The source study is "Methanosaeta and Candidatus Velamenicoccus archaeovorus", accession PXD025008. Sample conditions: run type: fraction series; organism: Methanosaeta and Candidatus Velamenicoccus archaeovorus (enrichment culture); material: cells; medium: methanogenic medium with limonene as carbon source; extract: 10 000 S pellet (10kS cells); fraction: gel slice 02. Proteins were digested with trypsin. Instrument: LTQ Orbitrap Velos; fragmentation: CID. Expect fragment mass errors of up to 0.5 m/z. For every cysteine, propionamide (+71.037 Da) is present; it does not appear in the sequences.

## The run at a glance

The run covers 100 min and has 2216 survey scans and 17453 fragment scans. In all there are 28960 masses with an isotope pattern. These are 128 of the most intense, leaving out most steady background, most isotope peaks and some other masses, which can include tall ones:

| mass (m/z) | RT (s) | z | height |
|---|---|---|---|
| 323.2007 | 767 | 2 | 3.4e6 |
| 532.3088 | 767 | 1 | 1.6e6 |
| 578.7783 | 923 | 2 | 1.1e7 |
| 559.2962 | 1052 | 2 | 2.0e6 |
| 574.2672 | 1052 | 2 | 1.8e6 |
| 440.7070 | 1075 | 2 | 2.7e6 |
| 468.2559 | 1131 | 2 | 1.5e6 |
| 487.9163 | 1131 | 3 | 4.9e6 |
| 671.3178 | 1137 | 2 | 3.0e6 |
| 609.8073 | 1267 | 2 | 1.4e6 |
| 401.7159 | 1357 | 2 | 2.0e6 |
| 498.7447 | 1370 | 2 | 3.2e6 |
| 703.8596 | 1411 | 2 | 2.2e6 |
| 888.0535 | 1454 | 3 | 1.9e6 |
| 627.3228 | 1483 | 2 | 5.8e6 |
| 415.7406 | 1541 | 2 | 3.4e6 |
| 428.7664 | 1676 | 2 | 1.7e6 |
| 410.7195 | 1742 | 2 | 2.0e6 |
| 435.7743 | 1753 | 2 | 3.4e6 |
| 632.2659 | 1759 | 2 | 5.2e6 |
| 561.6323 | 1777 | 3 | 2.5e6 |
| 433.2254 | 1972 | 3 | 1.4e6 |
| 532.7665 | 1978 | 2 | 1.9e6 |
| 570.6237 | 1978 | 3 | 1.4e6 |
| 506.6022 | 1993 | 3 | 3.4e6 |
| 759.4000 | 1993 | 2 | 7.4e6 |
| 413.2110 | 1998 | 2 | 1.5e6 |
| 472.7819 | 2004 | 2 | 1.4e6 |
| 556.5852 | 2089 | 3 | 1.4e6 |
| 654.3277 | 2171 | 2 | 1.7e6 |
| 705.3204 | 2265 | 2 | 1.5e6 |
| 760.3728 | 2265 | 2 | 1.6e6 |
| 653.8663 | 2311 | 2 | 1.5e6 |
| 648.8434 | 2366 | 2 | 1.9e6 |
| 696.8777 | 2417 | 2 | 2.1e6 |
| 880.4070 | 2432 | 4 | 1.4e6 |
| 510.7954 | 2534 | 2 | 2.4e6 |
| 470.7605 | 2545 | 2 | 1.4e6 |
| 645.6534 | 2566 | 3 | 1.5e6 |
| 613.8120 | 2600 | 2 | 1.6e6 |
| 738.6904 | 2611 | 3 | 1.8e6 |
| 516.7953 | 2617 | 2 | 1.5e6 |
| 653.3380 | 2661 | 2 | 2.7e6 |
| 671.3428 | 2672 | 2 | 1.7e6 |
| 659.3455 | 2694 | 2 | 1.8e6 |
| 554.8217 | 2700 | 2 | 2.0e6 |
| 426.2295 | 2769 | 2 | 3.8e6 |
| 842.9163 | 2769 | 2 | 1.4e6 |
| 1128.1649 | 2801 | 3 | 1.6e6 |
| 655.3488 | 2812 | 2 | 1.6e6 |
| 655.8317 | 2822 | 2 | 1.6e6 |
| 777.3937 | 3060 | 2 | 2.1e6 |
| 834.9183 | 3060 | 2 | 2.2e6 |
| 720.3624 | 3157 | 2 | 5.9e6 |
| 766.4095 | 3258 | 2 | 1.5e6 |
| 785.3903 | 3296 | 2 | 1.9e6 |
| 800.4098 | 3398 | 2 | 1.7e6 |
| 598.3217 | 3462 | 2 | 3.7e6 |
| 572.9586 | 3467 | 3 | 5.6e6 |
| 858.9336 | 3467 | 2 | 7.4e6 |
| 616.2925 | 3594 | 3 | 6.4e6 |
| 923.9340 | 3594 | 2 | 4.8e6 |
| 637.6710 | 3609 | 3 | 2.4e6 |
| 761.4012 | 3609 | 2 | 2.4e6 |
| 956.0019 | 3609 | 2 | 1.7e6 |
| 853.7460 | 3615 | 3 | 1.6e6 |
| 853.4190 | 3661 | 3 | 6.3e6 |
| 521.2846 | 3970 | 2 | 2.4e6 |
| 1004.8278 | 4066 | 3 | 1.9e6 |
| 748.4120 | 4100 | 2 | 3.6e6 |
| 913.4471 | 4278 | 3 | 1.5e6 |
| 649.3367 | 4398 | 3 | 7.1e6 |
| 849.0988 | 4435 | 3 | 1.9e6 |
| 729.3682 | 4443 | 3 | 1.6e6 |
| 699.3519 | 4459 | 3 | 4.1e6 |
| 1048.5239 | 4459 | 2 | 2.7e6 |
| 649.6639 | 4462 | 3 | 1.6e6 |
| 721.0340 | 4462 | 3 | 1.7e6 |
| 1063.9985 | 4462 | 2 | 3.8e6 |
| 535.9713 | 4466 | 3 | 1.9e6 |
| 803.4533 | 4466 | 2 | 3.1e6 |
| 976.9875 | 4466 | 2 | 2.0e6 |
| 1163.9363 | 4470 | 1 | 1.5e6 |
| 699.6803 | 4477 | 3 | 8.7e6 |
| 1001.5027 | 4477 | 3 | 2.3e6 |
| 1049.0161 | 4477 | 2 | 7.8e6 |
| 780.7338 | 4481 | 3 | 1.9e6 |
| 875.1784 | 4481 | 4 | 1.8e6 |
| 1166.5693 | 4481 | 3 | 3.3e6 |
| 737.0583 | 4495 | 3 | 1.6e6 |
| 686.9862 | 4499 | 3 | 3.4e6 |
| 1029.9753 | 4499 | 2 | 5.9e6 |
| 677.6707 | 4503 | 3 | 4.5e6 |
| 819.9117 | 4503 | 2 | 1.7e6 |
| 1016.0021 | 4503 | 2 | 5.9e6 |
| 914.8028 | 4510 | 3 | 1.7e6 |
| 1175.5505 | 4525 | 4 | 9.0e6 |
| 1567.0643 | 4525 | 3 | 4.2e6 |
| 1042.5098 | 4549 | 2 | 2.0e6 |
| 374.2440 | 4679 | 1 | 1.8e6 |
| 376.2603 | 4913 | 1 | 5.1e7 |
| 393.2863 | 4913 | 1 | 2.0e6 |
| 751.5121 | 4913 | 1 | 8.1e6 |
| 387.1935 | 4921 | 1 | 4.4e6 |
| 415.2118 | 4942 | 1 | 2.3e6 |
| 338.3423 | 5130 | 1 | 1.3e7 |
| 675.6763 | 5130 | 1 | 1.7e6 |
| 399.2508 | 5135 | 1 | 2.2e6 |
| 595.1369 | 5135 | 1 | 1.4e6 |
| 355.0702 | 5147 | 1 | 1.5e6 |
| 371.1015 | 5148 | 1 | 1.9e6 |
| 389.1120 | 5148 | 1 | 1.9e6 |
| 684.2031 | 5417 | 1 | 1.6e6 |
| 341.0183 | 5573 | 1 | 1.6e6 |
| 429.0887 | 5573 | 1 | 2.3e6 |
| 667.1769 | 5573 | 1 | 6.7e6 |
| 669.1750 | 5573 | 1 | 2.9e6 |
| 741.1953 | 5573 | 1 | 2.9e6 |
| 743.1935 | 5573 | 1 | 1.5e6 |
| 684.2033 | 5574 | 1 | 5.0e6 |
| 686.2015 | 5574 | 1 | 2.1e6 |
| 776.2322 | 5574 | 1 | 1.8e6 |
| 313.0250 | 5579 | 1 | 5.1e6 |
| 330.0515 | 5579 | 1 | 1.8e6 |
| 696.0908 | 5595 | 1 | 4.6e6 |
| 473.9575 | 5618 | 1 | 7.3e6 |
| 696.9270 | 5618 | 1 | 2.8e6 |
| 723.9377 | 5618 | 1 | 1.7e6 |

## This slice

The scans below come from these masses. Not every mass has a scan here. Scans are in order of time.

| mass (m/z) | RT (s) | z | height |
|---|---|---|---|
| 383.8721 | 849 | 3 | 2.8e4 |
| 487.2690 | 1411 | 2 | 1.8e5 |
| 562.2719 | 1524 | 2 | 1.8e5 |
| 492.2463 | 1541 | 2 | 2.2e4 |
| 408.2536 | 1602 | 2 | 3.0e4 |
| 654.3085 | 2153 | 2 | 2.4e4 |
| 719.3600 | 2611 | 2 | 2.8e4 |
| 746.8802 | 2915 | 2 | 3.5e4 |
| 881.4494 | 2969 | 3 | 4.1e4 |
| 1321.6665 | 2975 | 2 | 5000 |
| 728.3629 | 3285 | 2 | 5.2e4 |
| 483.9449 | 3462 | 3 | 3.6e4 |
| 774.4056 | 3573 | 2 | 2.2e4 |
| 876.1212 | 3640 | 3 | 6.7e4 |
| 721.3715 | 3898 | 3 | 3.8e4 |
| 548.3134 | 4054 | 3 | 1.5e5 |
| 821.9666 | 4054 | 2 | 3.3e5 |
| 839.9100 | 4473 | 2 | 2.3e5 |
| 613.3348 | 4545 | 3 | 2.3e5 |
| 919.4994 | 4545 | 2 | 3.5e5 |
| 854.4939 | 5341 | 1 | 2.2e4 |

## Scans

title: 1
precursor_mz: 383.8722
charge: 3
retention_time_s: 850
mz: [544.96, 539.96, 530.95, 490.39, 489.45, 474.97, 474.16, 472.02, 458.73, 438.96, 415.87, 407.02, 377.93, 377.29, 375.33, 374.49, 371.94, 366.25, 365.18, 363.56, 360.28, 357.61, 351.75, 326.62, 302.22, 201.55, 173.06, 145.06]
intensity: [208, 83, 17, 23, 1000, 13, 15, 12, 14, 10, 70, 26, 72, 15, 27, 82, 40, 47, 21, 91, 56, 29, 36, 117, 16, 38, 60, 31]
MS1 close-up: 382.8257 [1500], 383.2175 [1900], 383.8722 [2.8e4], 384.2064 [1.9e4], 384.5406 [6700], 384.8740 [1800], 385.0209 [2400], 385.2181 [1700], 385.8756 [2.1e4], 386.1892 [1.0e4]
Candidate peptides:
1. ATFQNADVKR (firm)
Explained peaks: 351.75: y6++; 489.45: y8++; 326.62: y8+++; 539.96: y9++; 173.06: b2+; 374.49: b7++; 145.06: a2+

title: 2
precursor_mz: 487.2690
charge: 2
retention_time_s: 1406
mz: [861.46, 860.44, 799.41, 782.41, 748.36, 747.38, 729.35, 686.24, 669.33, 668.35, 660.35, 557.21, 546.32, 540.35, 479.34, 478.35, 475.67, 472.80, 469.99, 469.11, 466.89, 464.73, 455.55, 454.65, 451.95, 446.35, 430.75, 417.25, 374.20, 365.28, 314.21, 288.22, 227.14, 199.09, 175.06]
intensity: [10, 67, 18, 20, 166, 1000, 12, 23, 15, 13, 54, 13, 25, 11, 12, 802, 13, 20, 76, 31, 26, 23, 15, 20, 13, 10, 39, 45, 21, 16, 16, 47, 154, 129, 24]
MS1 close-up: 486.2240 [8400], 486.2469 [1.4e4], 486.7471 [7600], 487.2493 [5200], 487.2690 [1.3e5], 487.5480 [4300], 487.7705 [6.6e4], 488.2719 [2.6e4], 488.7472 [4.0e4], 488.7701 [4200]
Candidate peptides:
1. ILSNEEIR (firm)
Explained peaks: 175.06: y1+; 288.22: y2+; 417.25: y3+; 546.32: y4+; 660.35: y5+; 747.38: y6+; 374.20: y6++; 860.44: y7+; 430.75: y7++; 227.14: b2+; 686.24: b6+; 799.41: b7+; 668.35: b6-H2O+; 199.09: a2+; 478.35: p-H2O++; 748.36: y6+ isotope; 861.46: y7+ isotope

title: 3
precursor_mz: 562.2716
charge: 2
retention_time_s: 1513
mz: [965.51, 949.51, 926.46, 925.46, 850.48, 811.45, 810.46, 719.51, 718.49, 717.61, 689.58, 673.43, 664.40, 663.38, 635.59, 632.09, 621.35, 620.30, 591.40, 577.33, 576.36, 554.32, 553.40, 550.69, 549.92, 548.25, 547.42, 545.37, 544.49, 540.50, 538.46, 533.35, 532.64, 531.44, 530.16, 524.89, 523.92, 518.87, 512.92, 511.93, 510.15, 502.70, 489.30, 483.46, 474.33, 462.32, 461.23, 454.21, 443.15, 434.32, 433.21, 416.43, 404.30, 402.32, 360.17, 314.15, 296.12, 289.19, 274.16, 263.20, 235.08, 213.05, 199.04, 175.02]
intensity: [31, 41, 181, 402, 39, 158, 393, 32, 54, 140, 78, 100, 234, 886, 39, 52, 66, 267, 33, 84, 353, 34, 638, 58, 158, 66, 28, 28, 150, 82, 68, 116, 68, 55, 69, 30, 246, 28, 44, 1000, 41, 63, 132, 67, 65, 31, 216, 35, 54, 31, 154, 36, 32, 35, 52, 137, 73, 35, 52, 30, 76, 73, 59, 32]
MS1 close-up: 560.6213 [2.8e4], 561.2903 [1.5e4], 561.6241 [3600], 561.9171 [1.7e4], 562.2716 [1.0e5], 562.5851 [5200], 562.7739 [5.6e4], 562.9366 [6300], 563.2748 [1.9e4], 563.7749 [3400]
Candidate peptides:
1. TPDFSSSQVR (firm)
Explained peaks: 175.02: y1+; 274.16: y2+; 402.32: y3+; 489.30: y4+; 576.36: y5+; 663.38: y6+; 810.46: y7+; 925.46: y8+; 511.93: y9++; 199.04: b2+; 314.15: b3+; 461.23: b4+; 548.25: b5+; 850.48: b8+; 949.51: b9+; 296.12: b3-H2O+; 443.15: b4-H2O+; 530.16: b5-H2O+; 433.21: a4+; 553.40: p-H2O++; 462.32: b4+ isotope; 577.33: y5+ isotope; 664.40: y6+ isotope; 811.45: y7+ isotope; 926.46: y8+ isotope

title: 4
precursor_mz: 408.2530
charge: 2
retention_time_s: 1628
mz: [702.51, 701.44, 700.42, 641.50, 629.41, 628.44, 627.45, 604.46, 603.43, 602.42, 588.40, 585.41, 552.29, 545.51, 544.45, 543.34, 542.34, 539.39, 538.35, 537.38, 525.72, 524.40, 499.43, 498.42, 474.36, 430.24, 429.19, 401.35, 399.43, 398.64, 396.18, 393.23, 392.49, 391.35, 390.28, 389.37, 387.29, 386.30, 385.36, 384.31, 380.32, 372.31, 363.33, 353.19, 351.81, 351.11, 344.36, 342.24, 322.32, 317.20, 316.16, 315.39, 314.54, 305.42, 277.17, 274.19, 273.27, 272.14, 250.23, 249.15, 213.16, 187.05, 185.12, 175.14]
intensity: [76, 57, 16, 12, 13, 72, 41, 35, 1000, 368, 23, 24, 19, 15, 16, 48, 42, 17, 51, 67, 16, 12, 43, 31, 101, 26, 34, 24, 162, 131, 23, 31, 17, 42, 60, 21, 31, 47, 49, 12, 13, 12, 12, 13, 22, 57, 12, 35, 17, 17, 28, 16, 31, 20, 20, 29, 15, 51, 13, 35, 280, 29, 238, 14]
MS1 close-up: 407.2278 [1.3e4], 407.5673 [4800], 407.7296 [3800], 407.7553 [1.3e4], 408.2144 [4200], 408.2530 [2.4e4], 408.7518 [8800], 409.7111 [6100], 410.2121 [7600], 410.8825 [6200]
Candidate peptides:
1. IVESLVR (firm)
Explained peaks: 274.19: y2+; 387.29: y3+; 474.36: y4+; 603.43: y5+; 702.51: y6+; 213.16: b2+; 342.24: b3+; 429.19: b4+; 542.34: b5+; 585.41: y5-H2O+; 185.12: a2+; 399.43: p-H2O++; 604.46: y5+ isotope

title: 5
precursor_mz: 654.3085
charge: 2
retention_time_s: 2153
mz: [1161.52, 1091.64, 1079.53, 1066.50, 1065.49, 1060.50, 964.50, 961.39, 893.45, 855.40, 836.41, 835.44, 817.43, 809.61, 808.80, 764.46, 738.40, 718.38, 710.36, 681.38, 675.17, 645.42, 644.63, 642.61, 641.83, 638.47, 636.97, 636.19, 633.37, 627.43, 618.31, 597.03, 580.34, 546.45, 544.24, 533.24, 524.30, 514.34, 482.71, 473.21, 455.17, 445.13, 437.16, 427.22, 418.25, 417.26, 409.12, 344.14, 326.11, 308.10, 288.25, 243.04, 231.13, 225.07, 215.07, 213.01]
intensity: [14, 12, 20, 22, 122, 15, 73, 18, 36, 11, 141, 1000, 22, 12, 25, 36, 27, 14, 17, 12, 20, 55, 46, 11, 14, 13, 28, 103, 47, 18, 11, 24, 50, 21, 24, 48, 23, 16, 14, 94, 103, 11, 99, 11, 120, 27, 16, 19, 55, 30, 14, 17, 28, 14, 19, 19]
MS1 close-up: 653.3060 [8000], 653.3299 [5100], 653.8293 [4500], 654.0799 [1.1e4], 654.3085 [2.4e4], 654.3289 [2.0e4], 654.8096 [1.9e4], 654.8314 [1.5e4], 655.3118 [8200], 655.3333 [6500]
Candidate peptides:
1. DLDAEMGTQVTK (good)
2. DLDEAMGTQVTK (speculative)
Explained peaks for the leading candidate: 633.37: y6+; 764.46: y7+; 893.45: y8+; 964.50: y9+; 1079.53: y10+; 597.03: y11++; 544.24: b5+; 961.39: b9+; 1060.50: b10+; 1161.52: b11+; 231.13: y2-NH3+; 326.11: b3-H2O+; 645.42: p-H2O++

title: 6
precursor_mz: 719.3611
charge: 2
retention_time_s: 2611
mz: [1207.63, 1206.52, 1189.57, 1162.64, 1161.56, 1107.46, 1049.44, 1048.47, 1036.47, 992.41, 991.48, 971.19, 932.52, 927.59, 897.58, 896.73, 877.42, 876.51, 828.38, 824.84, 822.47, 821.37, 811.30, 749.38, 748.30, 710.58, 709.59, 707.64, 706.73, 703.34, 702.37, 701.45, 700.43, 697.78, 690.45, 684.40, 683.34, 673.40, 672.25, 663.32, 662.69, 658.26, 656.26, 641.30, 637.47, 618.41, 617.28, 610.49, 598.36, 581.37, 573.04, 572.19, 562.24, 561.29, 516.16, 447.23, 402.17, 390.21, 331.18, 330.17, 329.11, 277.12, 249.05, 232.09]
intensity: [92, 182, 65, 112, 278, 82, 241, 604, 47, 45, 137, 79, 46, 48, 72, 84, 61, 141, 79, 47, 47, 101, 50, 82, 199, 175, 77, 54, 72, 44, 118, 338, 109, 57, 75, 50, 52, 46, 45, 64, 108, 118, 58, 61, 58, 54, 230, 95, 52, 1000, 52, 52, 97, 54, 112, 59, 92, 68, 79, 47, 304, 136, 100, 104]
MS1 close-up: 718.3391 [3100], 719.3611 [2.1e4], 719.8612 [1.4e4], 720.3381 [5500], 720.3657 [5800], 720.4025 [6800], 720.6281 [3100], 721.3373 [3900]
Candidate peptides:
1. IYIGDQMTNAVGR (firm)
Explained peaks: 232.09: y2+; 331.18: y3+; 402.17: y4+; 516.16: y5+; 617.28: y6+; 748.30: y7+; 876.51: y8+; 991.48: y9+; 1048.47: y10+; 1161.56: y11+; 581.37: y11++; 662.69: y12++; 277.12: b2+; 390.21: b3+; 447.23: b4+; 562.24: b5+; 690.45: b6+; 821.37: b7+; 1036.47: b9+; 1107.46: b10+; 1206.52: b11+; 672.25: b6-H2O+; 673.40: b6-NH3+; 1189.57: b11-NH3+; 249.05: a2+; 710.58: p-H2O++; 618.41: y6+ isotope; 749.38: y7+ isotope; 822.47: b7+ isotope; 877.42: y8+ isotope; 992.41: y9+ isotope; 1049.44: y10+ isotope; 1162.64: y11+ isotope; 1207.63: b11+ isotope

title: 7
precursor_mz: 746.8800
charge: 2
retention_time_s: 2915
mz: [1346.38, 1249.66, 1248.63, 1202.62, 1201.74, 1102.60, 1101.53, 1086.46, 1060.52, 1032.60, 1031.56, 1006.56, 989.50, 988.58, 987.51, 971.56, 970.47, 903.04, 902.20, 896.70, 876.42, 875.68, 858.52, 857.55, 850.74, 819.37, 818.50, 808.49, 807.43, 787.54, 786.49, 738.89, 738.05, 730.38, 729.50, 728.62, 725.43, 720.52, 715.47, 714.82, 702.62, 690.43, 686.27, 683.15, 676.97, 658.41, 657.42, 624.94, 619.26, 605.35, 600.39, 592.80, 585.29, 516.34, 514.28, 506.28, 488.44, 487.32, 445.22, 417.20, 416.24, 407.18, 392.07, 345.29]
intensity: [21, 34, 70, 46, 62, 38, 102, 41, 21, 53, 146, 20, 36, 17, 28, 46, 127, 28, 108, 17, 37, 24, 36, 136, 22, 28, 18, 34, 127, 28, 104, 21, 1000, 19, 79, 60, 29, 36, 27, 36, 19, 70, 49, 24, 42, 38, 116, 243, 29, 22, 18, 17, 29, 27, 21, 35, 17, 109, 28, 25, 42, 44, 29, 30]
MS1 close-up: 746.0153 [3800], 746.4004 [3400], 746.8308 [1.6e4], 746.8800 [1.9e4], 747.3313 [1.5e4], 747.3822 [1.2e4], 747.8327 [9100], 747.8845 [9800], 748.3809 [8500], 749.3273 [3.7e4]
Candidate peptides:
1. QYGLCAEGIAAAVR (firm)
Explained peaks: 345.29: y3+; 416.24: y4+; 487.32: y5+; 600.39: y6+; 657.42: y7+; 786.49: y8+; 857.55: y9+; 1031.56: y10+; 516.34: y10++; 1006.56: b9+; 445.22: b4-NH3+; 619.26: b5-NH3+; 690.43: b6-NH3+; 819.37: b7-NH3+; 876.42: b8-NH3+; 989.50: b9-NH3+; 1060.52: b10-NH3+; 738.05: p-H2O++; 488.44: y5+ isotope; 658.41: y7+ isotope; 787.54: y8+ isotope; 858.52: y9+ isotope; 1032.60: y10+ isotope

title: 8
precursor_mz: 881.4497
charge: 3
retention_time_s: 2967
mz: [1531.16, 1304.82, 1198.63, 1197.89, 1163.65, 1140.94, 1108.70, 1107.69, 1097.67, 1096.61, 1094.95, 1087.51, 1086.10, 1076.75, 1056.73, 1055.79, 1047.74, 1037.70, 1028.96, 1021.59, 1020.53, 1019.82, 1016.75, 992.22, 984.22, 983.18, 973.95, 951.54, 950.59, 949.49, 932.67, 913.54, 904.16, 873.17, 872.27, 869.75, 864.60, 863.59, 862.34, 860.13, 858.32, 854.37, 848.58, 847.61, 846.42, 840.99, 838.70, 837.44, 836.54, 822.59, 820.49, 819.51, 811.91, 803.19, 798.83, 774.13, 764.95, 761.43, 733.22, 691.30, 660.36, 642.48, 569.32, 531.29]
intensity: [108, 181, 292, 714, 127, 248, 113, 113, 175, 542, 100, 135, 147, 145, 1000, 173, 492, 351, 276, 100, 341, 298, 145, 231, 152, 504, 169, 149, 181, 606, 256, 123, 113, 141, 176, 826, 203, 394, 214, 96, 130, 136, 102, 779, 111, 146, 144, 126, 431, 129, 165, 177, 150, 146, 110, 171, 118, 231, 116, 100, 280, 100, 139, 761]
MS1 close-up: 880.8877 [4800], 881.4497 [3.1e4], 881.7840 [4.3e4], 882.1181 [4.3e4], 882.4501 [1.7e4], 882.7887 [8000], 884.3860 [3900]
Candidate peptides:
1. NVIQNPAVLM[+15.9949]PTLGSAASTTEPGETK (good)
Explained peaks: 531.29: y5+; 660.36: y6+; 761.43: y7+; 862.34: y8+; 949.49: y9+; 1020.53: y10+; 774.13: y16++; 904.16: y18++; 1037.70: y21++; 569.32: b5+; 836.54: b8+; 1096.61: b10+; 733.22: b14++; 811.91: b16++; 992.22: b20++; 1056.73: b21++; 1197.89: b24++; 819.51: b8-NH3+; 803.19: b16-H2O++; 983.18: b20-H2O++; 1047.74: b21-H2O++; 847.61: y17++ or b17++; 837.44: b8+ isotope; 950.59: y9+ isotope; 1021.59: y10+ isotope; 1097.67: b10+ isotope

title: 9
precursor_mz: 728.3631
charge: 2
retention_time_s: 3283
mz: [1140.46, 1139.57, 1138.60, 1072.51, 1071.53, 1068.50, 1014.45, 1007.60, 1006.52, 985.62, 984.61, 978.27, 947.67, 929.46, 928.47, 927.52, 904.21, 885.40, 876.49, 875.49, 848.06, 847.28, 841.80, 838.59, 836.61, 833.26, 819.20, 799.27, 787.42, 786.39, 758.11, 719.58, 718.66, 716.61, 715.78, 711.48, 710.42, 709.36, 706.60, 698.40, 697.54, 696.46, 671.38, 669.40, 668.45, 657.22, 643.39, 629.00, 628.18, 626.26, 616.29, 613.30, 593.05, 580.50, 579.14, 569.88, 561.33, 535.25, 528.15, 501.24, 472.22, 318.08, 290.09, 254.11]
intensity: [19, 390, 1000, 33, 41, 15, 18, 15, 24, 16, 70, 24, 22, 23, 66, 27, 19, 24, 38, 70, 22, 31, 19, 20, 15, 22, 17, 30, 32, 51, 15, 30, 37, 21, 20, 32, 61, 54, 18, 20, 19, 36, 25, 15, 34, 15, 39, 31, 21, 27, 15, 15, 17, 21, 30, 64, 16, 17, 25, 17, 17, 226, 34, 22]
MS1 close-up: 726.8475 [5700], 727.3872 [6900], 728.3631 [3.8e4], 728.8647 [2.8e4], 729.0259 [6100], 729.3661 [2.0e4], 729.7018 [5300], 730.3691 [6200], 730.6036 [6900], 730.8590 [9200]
Candidate peptides:
1. M[+15.9949]GIPIETYFGPSK (firm)
Explained peaks: 799.27: y7+; 928.47: y8+; 1138.60: y10+; 569.88: y10++; 318.08: b3+; 528.15: b5+; 290.09: a3+; 929.46: y8+ isotope; 1139.57: y10+ isotope

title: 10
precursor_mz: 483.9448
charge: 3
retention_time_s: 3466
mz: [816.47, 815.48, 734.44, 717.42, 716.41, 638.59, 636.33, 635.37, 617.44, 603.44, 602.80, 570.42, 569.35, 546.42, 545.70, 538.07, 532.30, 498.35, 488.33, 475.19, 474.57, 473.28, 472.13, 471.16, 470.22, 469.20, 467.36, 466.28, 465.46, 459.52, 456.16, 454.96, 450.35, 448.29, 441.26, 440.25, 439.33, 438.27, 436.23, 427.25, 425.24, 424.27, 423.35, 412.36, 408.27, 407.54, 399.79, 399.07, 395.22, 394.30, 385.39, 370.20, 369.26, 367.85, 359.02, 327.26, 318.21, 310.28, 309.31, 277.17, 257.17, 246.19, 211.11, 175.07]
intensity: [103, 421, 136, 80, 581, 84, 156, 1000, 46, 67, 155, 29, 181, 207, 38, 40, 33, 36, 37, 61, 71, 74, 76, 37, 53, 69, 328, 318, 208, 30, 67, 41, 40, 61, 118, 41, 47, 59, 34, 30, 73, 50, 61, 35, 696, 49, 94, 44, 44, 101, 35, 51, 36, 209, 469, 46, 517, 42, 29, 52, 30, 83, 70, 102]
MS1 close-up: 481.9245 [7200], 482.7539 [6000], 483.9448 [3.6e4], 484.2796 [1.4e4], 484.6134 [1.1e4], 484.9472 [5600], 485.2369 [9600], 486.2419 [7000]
Candidate peptides:
1. KINAAAFVFEIAR (firm)
Explained peaks: 175.07: y1+; 246.19: y2+; 488.33: y4+; 635.37: y5+; 318.21: y5++; 734.44: y6+; 367.85: y6++; 441.26: y7++; 427.25: b4+; 498.35: b5+; 569.35: b6+; 716.41: b7+; 359.02: b7++; 815.48: b8+; 408.27: b8++; 546.42: b10++; 602.80: b11++; 638.59: b12++; 570.42: b6+ isotope; 636.33: y5+ isotope; 717.42: b7+ isotope; 816.47: b8+ isotope

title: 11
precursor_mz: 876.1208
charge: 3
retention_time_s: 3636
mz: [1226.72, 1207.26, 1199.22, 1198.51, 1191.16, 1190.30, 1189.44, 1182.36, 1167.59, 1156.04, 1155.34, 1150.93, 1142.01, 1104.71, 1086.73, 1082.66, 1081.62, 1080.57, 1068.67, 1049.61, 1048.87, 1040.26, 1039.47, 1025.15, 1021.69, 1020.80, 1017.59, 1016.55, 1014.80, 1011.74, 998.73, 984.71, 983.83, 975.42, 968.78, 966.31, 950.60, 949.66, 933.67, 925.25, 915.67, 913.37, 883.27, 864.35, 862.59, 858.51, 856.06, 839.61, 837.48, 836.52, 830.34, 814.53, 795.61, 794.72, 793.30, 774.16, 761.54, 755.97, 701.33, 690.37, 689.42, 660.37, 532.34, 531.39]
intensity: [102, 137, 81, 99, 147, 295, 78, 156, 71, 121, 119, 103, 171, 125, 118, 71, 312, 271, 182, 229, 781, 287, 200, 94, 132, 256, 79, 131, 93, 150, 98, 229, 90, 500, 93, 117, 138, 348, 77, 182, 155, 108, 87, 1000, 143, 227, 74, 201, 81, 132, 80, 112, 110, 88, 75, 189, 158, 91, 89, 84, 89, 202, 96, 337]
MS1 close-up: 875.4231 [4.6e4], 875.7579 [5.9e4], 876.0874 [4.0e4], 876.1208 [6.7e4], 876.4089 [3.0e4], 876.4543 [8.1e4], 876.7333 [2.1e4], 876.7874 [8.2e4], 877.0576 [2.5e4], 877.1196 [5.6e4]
Relative to scan 8, the neutral mass is about 15.99 Da lighter. Recurring here: scan 8's b8+, y5+, y6+, y7+, y8+ and y16++. Moved by the same mass, divided by the ion's charge: scan 8's b10+ to 1080.57, b21++ to 1048.87, b24++ to 1190.30.
Candidate peptides:
1. NVIQNPAVLMPTLGSAASTTEPGETK (good)
Explained peaks: 531.39: y5+; 660.37: y6+; 761.54: y7+; 862.59: y8+; 774.16: y16++; 1086.73: y22++; 1150.93: y23++; 1207.26: y24++; 836.52: b8+; 1080.57: b10+; 883.27: b18++; 933.67: b19++; 1048.87: b21++; 1190.30: b24++; 975.42: b20-H2O++; 839.61: y17++ or b17++; 949.66: y9+ or b9+; 532.34: y5+ isotope; 837.48: b8+ isotope

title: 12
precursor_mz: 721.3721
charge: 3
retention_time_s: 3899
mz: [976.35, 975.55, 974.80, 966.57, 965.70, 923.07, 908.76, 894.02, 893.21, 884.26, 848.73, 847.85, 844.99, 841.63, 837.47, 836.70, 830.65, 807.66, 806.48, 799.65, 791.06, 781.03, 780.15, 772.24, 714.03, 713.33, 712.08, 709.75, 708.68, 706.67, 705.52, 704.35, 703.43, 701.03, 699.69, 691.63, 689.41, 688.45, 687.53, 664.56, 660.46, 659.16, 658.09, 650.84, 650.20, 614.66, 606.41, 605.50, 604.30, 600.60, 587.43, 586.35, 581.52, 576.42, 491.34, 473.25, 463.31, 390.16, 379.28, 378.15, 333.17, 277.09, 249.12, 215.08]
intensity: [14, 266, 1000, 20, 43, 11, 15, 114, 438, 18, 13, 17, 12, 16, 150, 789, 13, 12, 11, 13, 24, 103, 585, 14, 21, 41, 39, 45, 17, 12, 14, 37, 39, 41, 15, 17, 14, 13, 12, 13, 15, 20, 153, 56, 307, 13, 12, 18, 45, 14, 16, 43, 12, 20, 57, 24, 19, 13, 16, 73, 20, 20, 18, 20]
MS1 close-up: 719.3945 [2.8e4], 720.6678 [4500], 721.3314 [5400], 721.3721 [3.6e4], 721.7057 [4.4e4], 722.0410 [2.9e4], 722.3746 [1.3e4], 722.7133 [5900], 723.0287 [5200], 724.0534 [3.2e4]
Candidate peptides:
1. TLYILDEPTTGLHFADVEK (firm)
Explained peaks: 658.09: y12++; 780.15: y14++; 893.21: y16++; 974.80: y17++; 215.08: b2+; 378.15: b3+; 491.34: b4+; 604.30: b5+; 713.33: y13-H2O++; 586.35: b5-H2O+; 576.42: a5+; 650.20: y17+++ or b12-H2O++; 836.70: y15++ or b15++; 379.28: b3+ isotope; 587.43: b5-H2O+ isotope; 605.50: b5+ isotope

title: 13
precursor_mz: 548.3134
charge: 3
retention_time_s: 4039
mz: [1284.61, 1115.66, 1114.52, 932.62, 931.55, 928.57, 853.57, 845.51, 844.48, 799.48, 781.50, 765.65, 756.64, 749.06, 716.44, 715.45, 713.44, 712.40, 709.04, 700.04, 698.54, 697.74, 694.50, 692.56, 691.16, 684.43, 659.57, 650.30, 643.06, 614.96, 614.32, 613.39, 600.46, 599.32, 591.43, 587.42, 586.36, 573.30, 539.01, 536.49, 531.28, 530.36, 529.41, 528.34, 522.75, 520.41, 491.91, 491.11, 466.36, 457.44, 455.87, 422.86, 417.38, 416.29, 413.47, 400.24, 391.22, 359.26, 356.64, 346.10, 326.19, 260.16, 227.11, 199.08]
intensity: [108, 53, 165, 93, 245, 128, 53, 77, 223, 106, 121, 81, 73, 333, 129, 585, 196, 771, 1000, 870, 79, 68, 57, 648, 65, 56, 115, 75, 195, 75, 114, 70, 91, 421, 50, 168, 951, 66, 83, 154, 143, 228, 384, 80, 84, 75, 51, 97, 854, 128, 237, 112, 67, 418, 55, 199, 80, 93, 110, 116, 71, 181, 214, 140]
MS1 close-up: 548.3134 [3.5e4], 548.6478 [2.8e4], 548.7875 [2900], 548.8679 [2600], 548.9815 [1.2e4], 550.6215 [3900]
Candidate peptides:
1. ILVSDALSEEGLGVLK (firm)
Explained peaks: 260.16: y2+; 359.26: y3+; 416.29: y4+; 586.36: y6+; 715.45: y7+; 844.48: y8+; 422.86: y8++; 931.55: y9+; 466.36: y9++; 522.75: y10++; 659.57: y13++; 709.04: y14++; 765.65: y15++; 227.11: b2+; 326.19: b3+; 528.34: b5+; 599.32: b6+; 712.40: b7+; 799.48: b8+; 400.24: b8++; 928.57: b9+; 1114.52: b11+; 614.32: b12++; 1284.61: b13+; 643.06: b13++; 692.56: b14++; 749.06: b15++; 698.54: y7-NH3+; 457.44: y9-H2O++; 650.30: y13-H2O++; 700.04: y14-H2O++; 756.64: y15-H2O++; 694.50: b7-H2O+; 391.22: b8-H2O++; 455.87: b9-H2O++; 520.41: b10-H2O++; 199.08: a2+; 684.43: a7+; 529.41: y5+ or b10++; 417.38: y4+ isotope; 587.42: y6+ isotope; 600.46: b6+ isotope; 713.44: b7+ isotope; 716.44: y7+ isotope; 845.51: y8+ isotope; 932.62: y9+ isotope

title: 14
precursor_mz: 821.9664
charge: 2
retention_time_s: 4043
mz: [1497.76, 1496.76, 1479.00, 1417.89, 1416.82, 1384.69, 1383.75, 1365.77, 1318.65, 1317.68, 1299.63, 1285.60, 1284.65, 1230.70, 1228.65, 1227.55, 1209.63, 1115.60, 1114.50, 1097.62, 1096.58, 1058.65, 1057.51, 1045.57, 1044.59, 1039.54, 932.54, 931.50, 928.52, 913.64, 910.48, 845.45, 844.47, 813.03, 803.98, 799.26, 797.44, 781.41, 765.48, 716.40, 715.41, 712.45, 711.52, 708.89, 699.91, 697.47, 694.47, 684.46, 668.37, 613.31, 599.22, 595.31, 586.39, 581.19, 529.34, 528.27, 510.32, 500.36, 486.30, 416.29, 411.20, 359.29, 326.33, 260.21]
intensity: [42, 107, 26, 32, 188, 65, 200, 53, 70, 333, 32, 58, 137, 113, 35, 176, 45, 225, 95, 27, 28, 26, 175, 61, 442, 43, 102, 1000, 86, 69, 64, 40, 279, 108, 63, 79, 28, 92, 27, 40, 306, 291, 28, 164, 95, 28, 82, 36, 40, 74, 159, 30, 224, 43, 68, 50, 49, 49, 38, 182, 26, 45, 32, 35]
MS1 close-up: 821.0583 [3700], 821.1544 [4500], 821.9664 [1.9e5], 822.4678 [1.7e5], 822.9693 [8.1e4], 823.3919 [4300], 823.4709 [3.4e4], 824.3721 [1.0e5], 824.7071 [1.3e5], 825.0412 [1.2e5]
The same neutral mass as scan 13, at another charge and at about the same time. Recurring here: that scan's y3+, y4+, y6+, y7+, y8+, y9+, y14++ and y15++.
Candidate peptides:
1. ILVSDALSEEGLGVLK (firm)
Explained peaks: 260.21: y2+; 359.29: y3+; 416.29: y4+; 529.34: y5+; 586.39: y6+; 715.41: y7+; 844.47: y8+; 931.50: y9+; 1044.59: y10+; 1115.60: y11+; 1230.70: y12+; 1317.68: y13+; 1416.82: y14+; 708.89: y14++; 765.48: y15++; 326.33: b3+; 528.27: b5+; 599.22: b6+; 712.45: b7+; 928.52: b9+; 1057.51: b10+; 1114.50: b11+; 1227.55: b12+; 1284.65: b13+; 1383.75: b14+; 1496.76: b15+; 697.47: y7-H2O+; 1299.63: y13-H2O+; 699.91: y14-H2O++; 510.32: b5-H2O+; 581.19: b6-H2O+; 694.47: b7-H2O+; 781.41: b8-H2O+; 910.48: b9-H2O+; 1039.54: b10-H2O+; 1096.58: b11-H2O+; 1209.63: b12-H2O+; 1365.77: b14-H2O+; 500.36: a5+; 684.46: a7+; 813.03: p-H2O++; 716.40: y7+ isotope; 845.45: y8+ isotope; 932.54: y9+ isotope; 1045.57: y10+ isotope; 1058.65: b10+ isotope; 1228.65: b12+ isotope; 1285.60: b13+ isotope; 1318.65: y13+ isotope; 1384.69: b14+ isotope; 1417.89: y14+ isotope; 1497.76: b15+ isotope

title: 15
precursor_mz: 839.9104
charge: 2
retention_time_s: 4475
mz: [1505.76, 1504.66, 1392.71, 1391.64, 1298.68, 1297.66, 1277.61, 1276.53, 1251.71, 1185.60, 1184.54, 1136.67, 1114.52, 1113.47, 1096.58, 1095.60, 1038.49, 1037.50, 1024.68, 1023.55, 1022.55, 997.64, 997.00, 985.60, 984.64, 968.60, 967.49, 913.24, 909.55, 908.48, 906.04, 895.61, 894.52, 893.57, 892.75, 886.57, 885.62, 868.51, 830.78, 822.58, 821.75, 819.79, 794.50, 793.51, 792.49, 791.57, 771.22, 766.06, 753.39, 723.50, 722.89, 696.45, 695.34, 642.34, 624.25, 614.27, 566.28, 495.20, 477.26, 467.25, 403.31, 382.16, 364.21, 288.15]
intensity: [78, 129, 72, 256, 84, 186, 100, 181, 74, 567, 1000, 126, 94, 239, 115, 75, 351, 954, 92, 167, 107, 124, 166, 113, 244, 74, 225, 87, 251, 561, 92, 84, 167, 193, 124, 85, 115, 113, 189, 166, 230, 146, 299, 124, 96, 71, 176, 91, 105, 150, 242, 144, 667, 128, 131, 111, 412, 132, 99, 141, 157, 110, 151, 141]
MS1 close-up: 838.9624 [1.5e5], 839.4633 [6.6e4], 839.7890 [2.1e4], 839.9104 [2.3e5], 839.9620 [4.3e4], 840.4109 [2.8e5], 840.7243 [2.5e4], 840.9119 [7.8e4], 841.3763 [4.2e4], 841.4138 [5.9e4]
Candidate peptides:
1. FSFLFENVEYDIR (firm)
Explained peaks: 288.15: y2+; 403.31: y3+; 566.28: y4+; 695.34: y5+; 794.50: y6+; 908.48: y7+; 1037.50: y8+; 1184.54: y9+; 1297.66: y10+; 722.89: y11++; 382.16: b3+; 495.20: b4+; 642.34: b5+; 984.64: b8+; 1113.47: b9+; 1276.53: b10+; 1391.64: b11+; 1504.66: b12+; 364.21: b3-H2O+; 477.26: b4-H2O+; 624.25: b5-H2O+; 753.39: b6-H2O+; 967.49: b8-NH3+; 1095.60: b9-H2O+; 1096.58: b9-NH3+; 467.25: a4+; 614.27: a5+; 830.78: p-H2O++; 696.45: y5+ isotope; 909.55: y7+ isotope; 968.60: b8-NH3+ isotope; 985.60: b8+ isotope; 1038.49: y8+ isotope; 1114.52: b9+ isotope; 1185.60: y9+ isotope; 1277.61: b10+ isotope; 1298.68: y10+ isotope; 1392.71: b11+ isotope; 1505.76: b12+ isotope

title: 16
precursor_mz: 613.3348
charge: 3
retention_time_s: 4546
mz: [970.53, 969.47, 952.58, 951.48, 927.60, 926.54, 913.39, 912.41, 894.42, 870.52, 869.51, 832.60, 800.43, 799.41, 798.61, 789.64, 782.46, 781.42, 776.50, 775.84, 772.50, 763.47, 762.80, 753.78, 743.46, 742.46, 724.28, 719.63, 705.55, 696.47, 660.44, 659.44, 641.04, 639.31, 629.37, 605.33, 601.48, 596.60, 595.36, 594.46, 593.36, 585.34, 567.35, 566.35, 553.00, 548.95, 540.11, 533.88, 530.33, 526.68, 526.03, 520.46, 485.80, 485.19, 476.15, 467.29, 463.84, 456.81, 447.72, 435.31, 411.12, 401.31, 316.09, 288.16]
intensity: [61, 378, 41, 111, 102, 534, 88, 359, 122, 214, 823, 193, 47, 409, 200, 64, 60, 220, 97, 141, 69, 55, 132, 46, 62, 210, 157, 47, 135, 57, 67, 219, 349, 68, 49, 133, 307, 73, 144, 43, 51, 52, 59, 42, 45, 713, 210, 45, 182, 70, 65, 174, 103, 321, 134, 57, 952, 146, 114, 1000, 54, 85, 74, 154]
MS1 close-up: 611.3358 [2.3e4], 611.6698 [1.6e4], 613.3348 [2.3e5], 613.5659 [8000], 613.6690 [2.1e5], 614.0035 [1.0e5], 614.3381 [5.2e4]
Candidate peptides:
1. ELADEALGLGPLEELLR (firm)
Explained peaks: 288.16: y2+; 401.31: y3+; 530.33: y4+; 659.44: y5+; 772.50: y6+; 869.51: y7+; 435.31: y7++; 926.54: y8+; 463.84: y8++; 520.46: y9++; 548.95: y10++; 605.33: y11++; 641.04: y12++; 705.55: y13++; 762.80: y14++; 798.61: y15++; 629.37: b6+; 742.46: b7+; 799.41: b8+; 912.41: b9+; 456.81: b9++; 969.47: b10+; 485.19: b10++; 533.88: b11++; 775.84: b15++; 832.60: b16++; 411.12: b4-H2O+; 724.28: b7-H2O+; 781.42: b8-H2O+; 894.42: b9-H2O+; 447.72: b9-H2O++; 951.48: b10-H2O+; 660.44: y5+ isotope; 743.46: b7+ isotope; 782.46: b8-H2O+ isotope; 800.43: b8+ isotope; 870.52: y7+ isotope; 913.39: b9+ isotope; 927.60: y8+ isotope; 952.58: b10-H2O+ isotope; 970.53: b10+ isotope

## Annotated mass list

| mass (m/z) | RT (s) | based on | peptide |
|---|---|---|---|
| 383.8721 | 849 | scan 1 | ATFQNADVKR |
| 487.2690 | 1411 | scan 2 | ILSNEEIR |
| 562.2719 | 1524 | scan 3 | TPDFSSSQVR |
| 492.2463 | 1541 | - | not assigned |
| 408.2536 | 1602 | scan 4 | IVESLVR |
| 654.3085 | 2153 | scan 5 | DLDAEMGTQVTK |
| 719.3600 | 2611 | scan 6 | IYIGDQMTNAVGR |
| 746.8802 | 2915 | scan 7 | QYGLCAEGIAAAVR |
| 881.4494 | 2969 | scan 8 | NVIQNPAVLM[+15.9949]PTLGSAASTTEPGETK |
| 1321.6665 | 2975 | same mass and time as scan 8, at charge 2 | NVIQNPAVLM[+15.9949]PTLGSAASTTEPGETK |
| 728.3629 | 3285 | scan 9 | M[+15.9949]GIPIETYFGPSK |
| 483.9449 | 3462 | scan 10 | KINAAAFVFEIAR |
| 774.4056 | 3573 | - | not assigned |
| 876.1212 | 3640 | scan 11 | NVIQNPAVLMPTLGSAASTTEPGETK |
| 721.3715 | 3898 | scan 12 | TLYILDEPTTGLHFADVEK |
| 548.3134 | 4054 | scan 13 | ILVSDALSEEGLGVLK |
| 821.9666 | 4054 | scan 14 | ILVSDALSEEGLGVLK |
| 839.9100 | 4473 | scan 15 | FSFLFENVEYDIR |
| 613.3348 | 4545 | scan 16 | ELADEALGLGPLEELLR |
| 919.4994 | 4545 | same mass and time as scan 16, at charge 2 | ELADEALGLGPLEELLR |
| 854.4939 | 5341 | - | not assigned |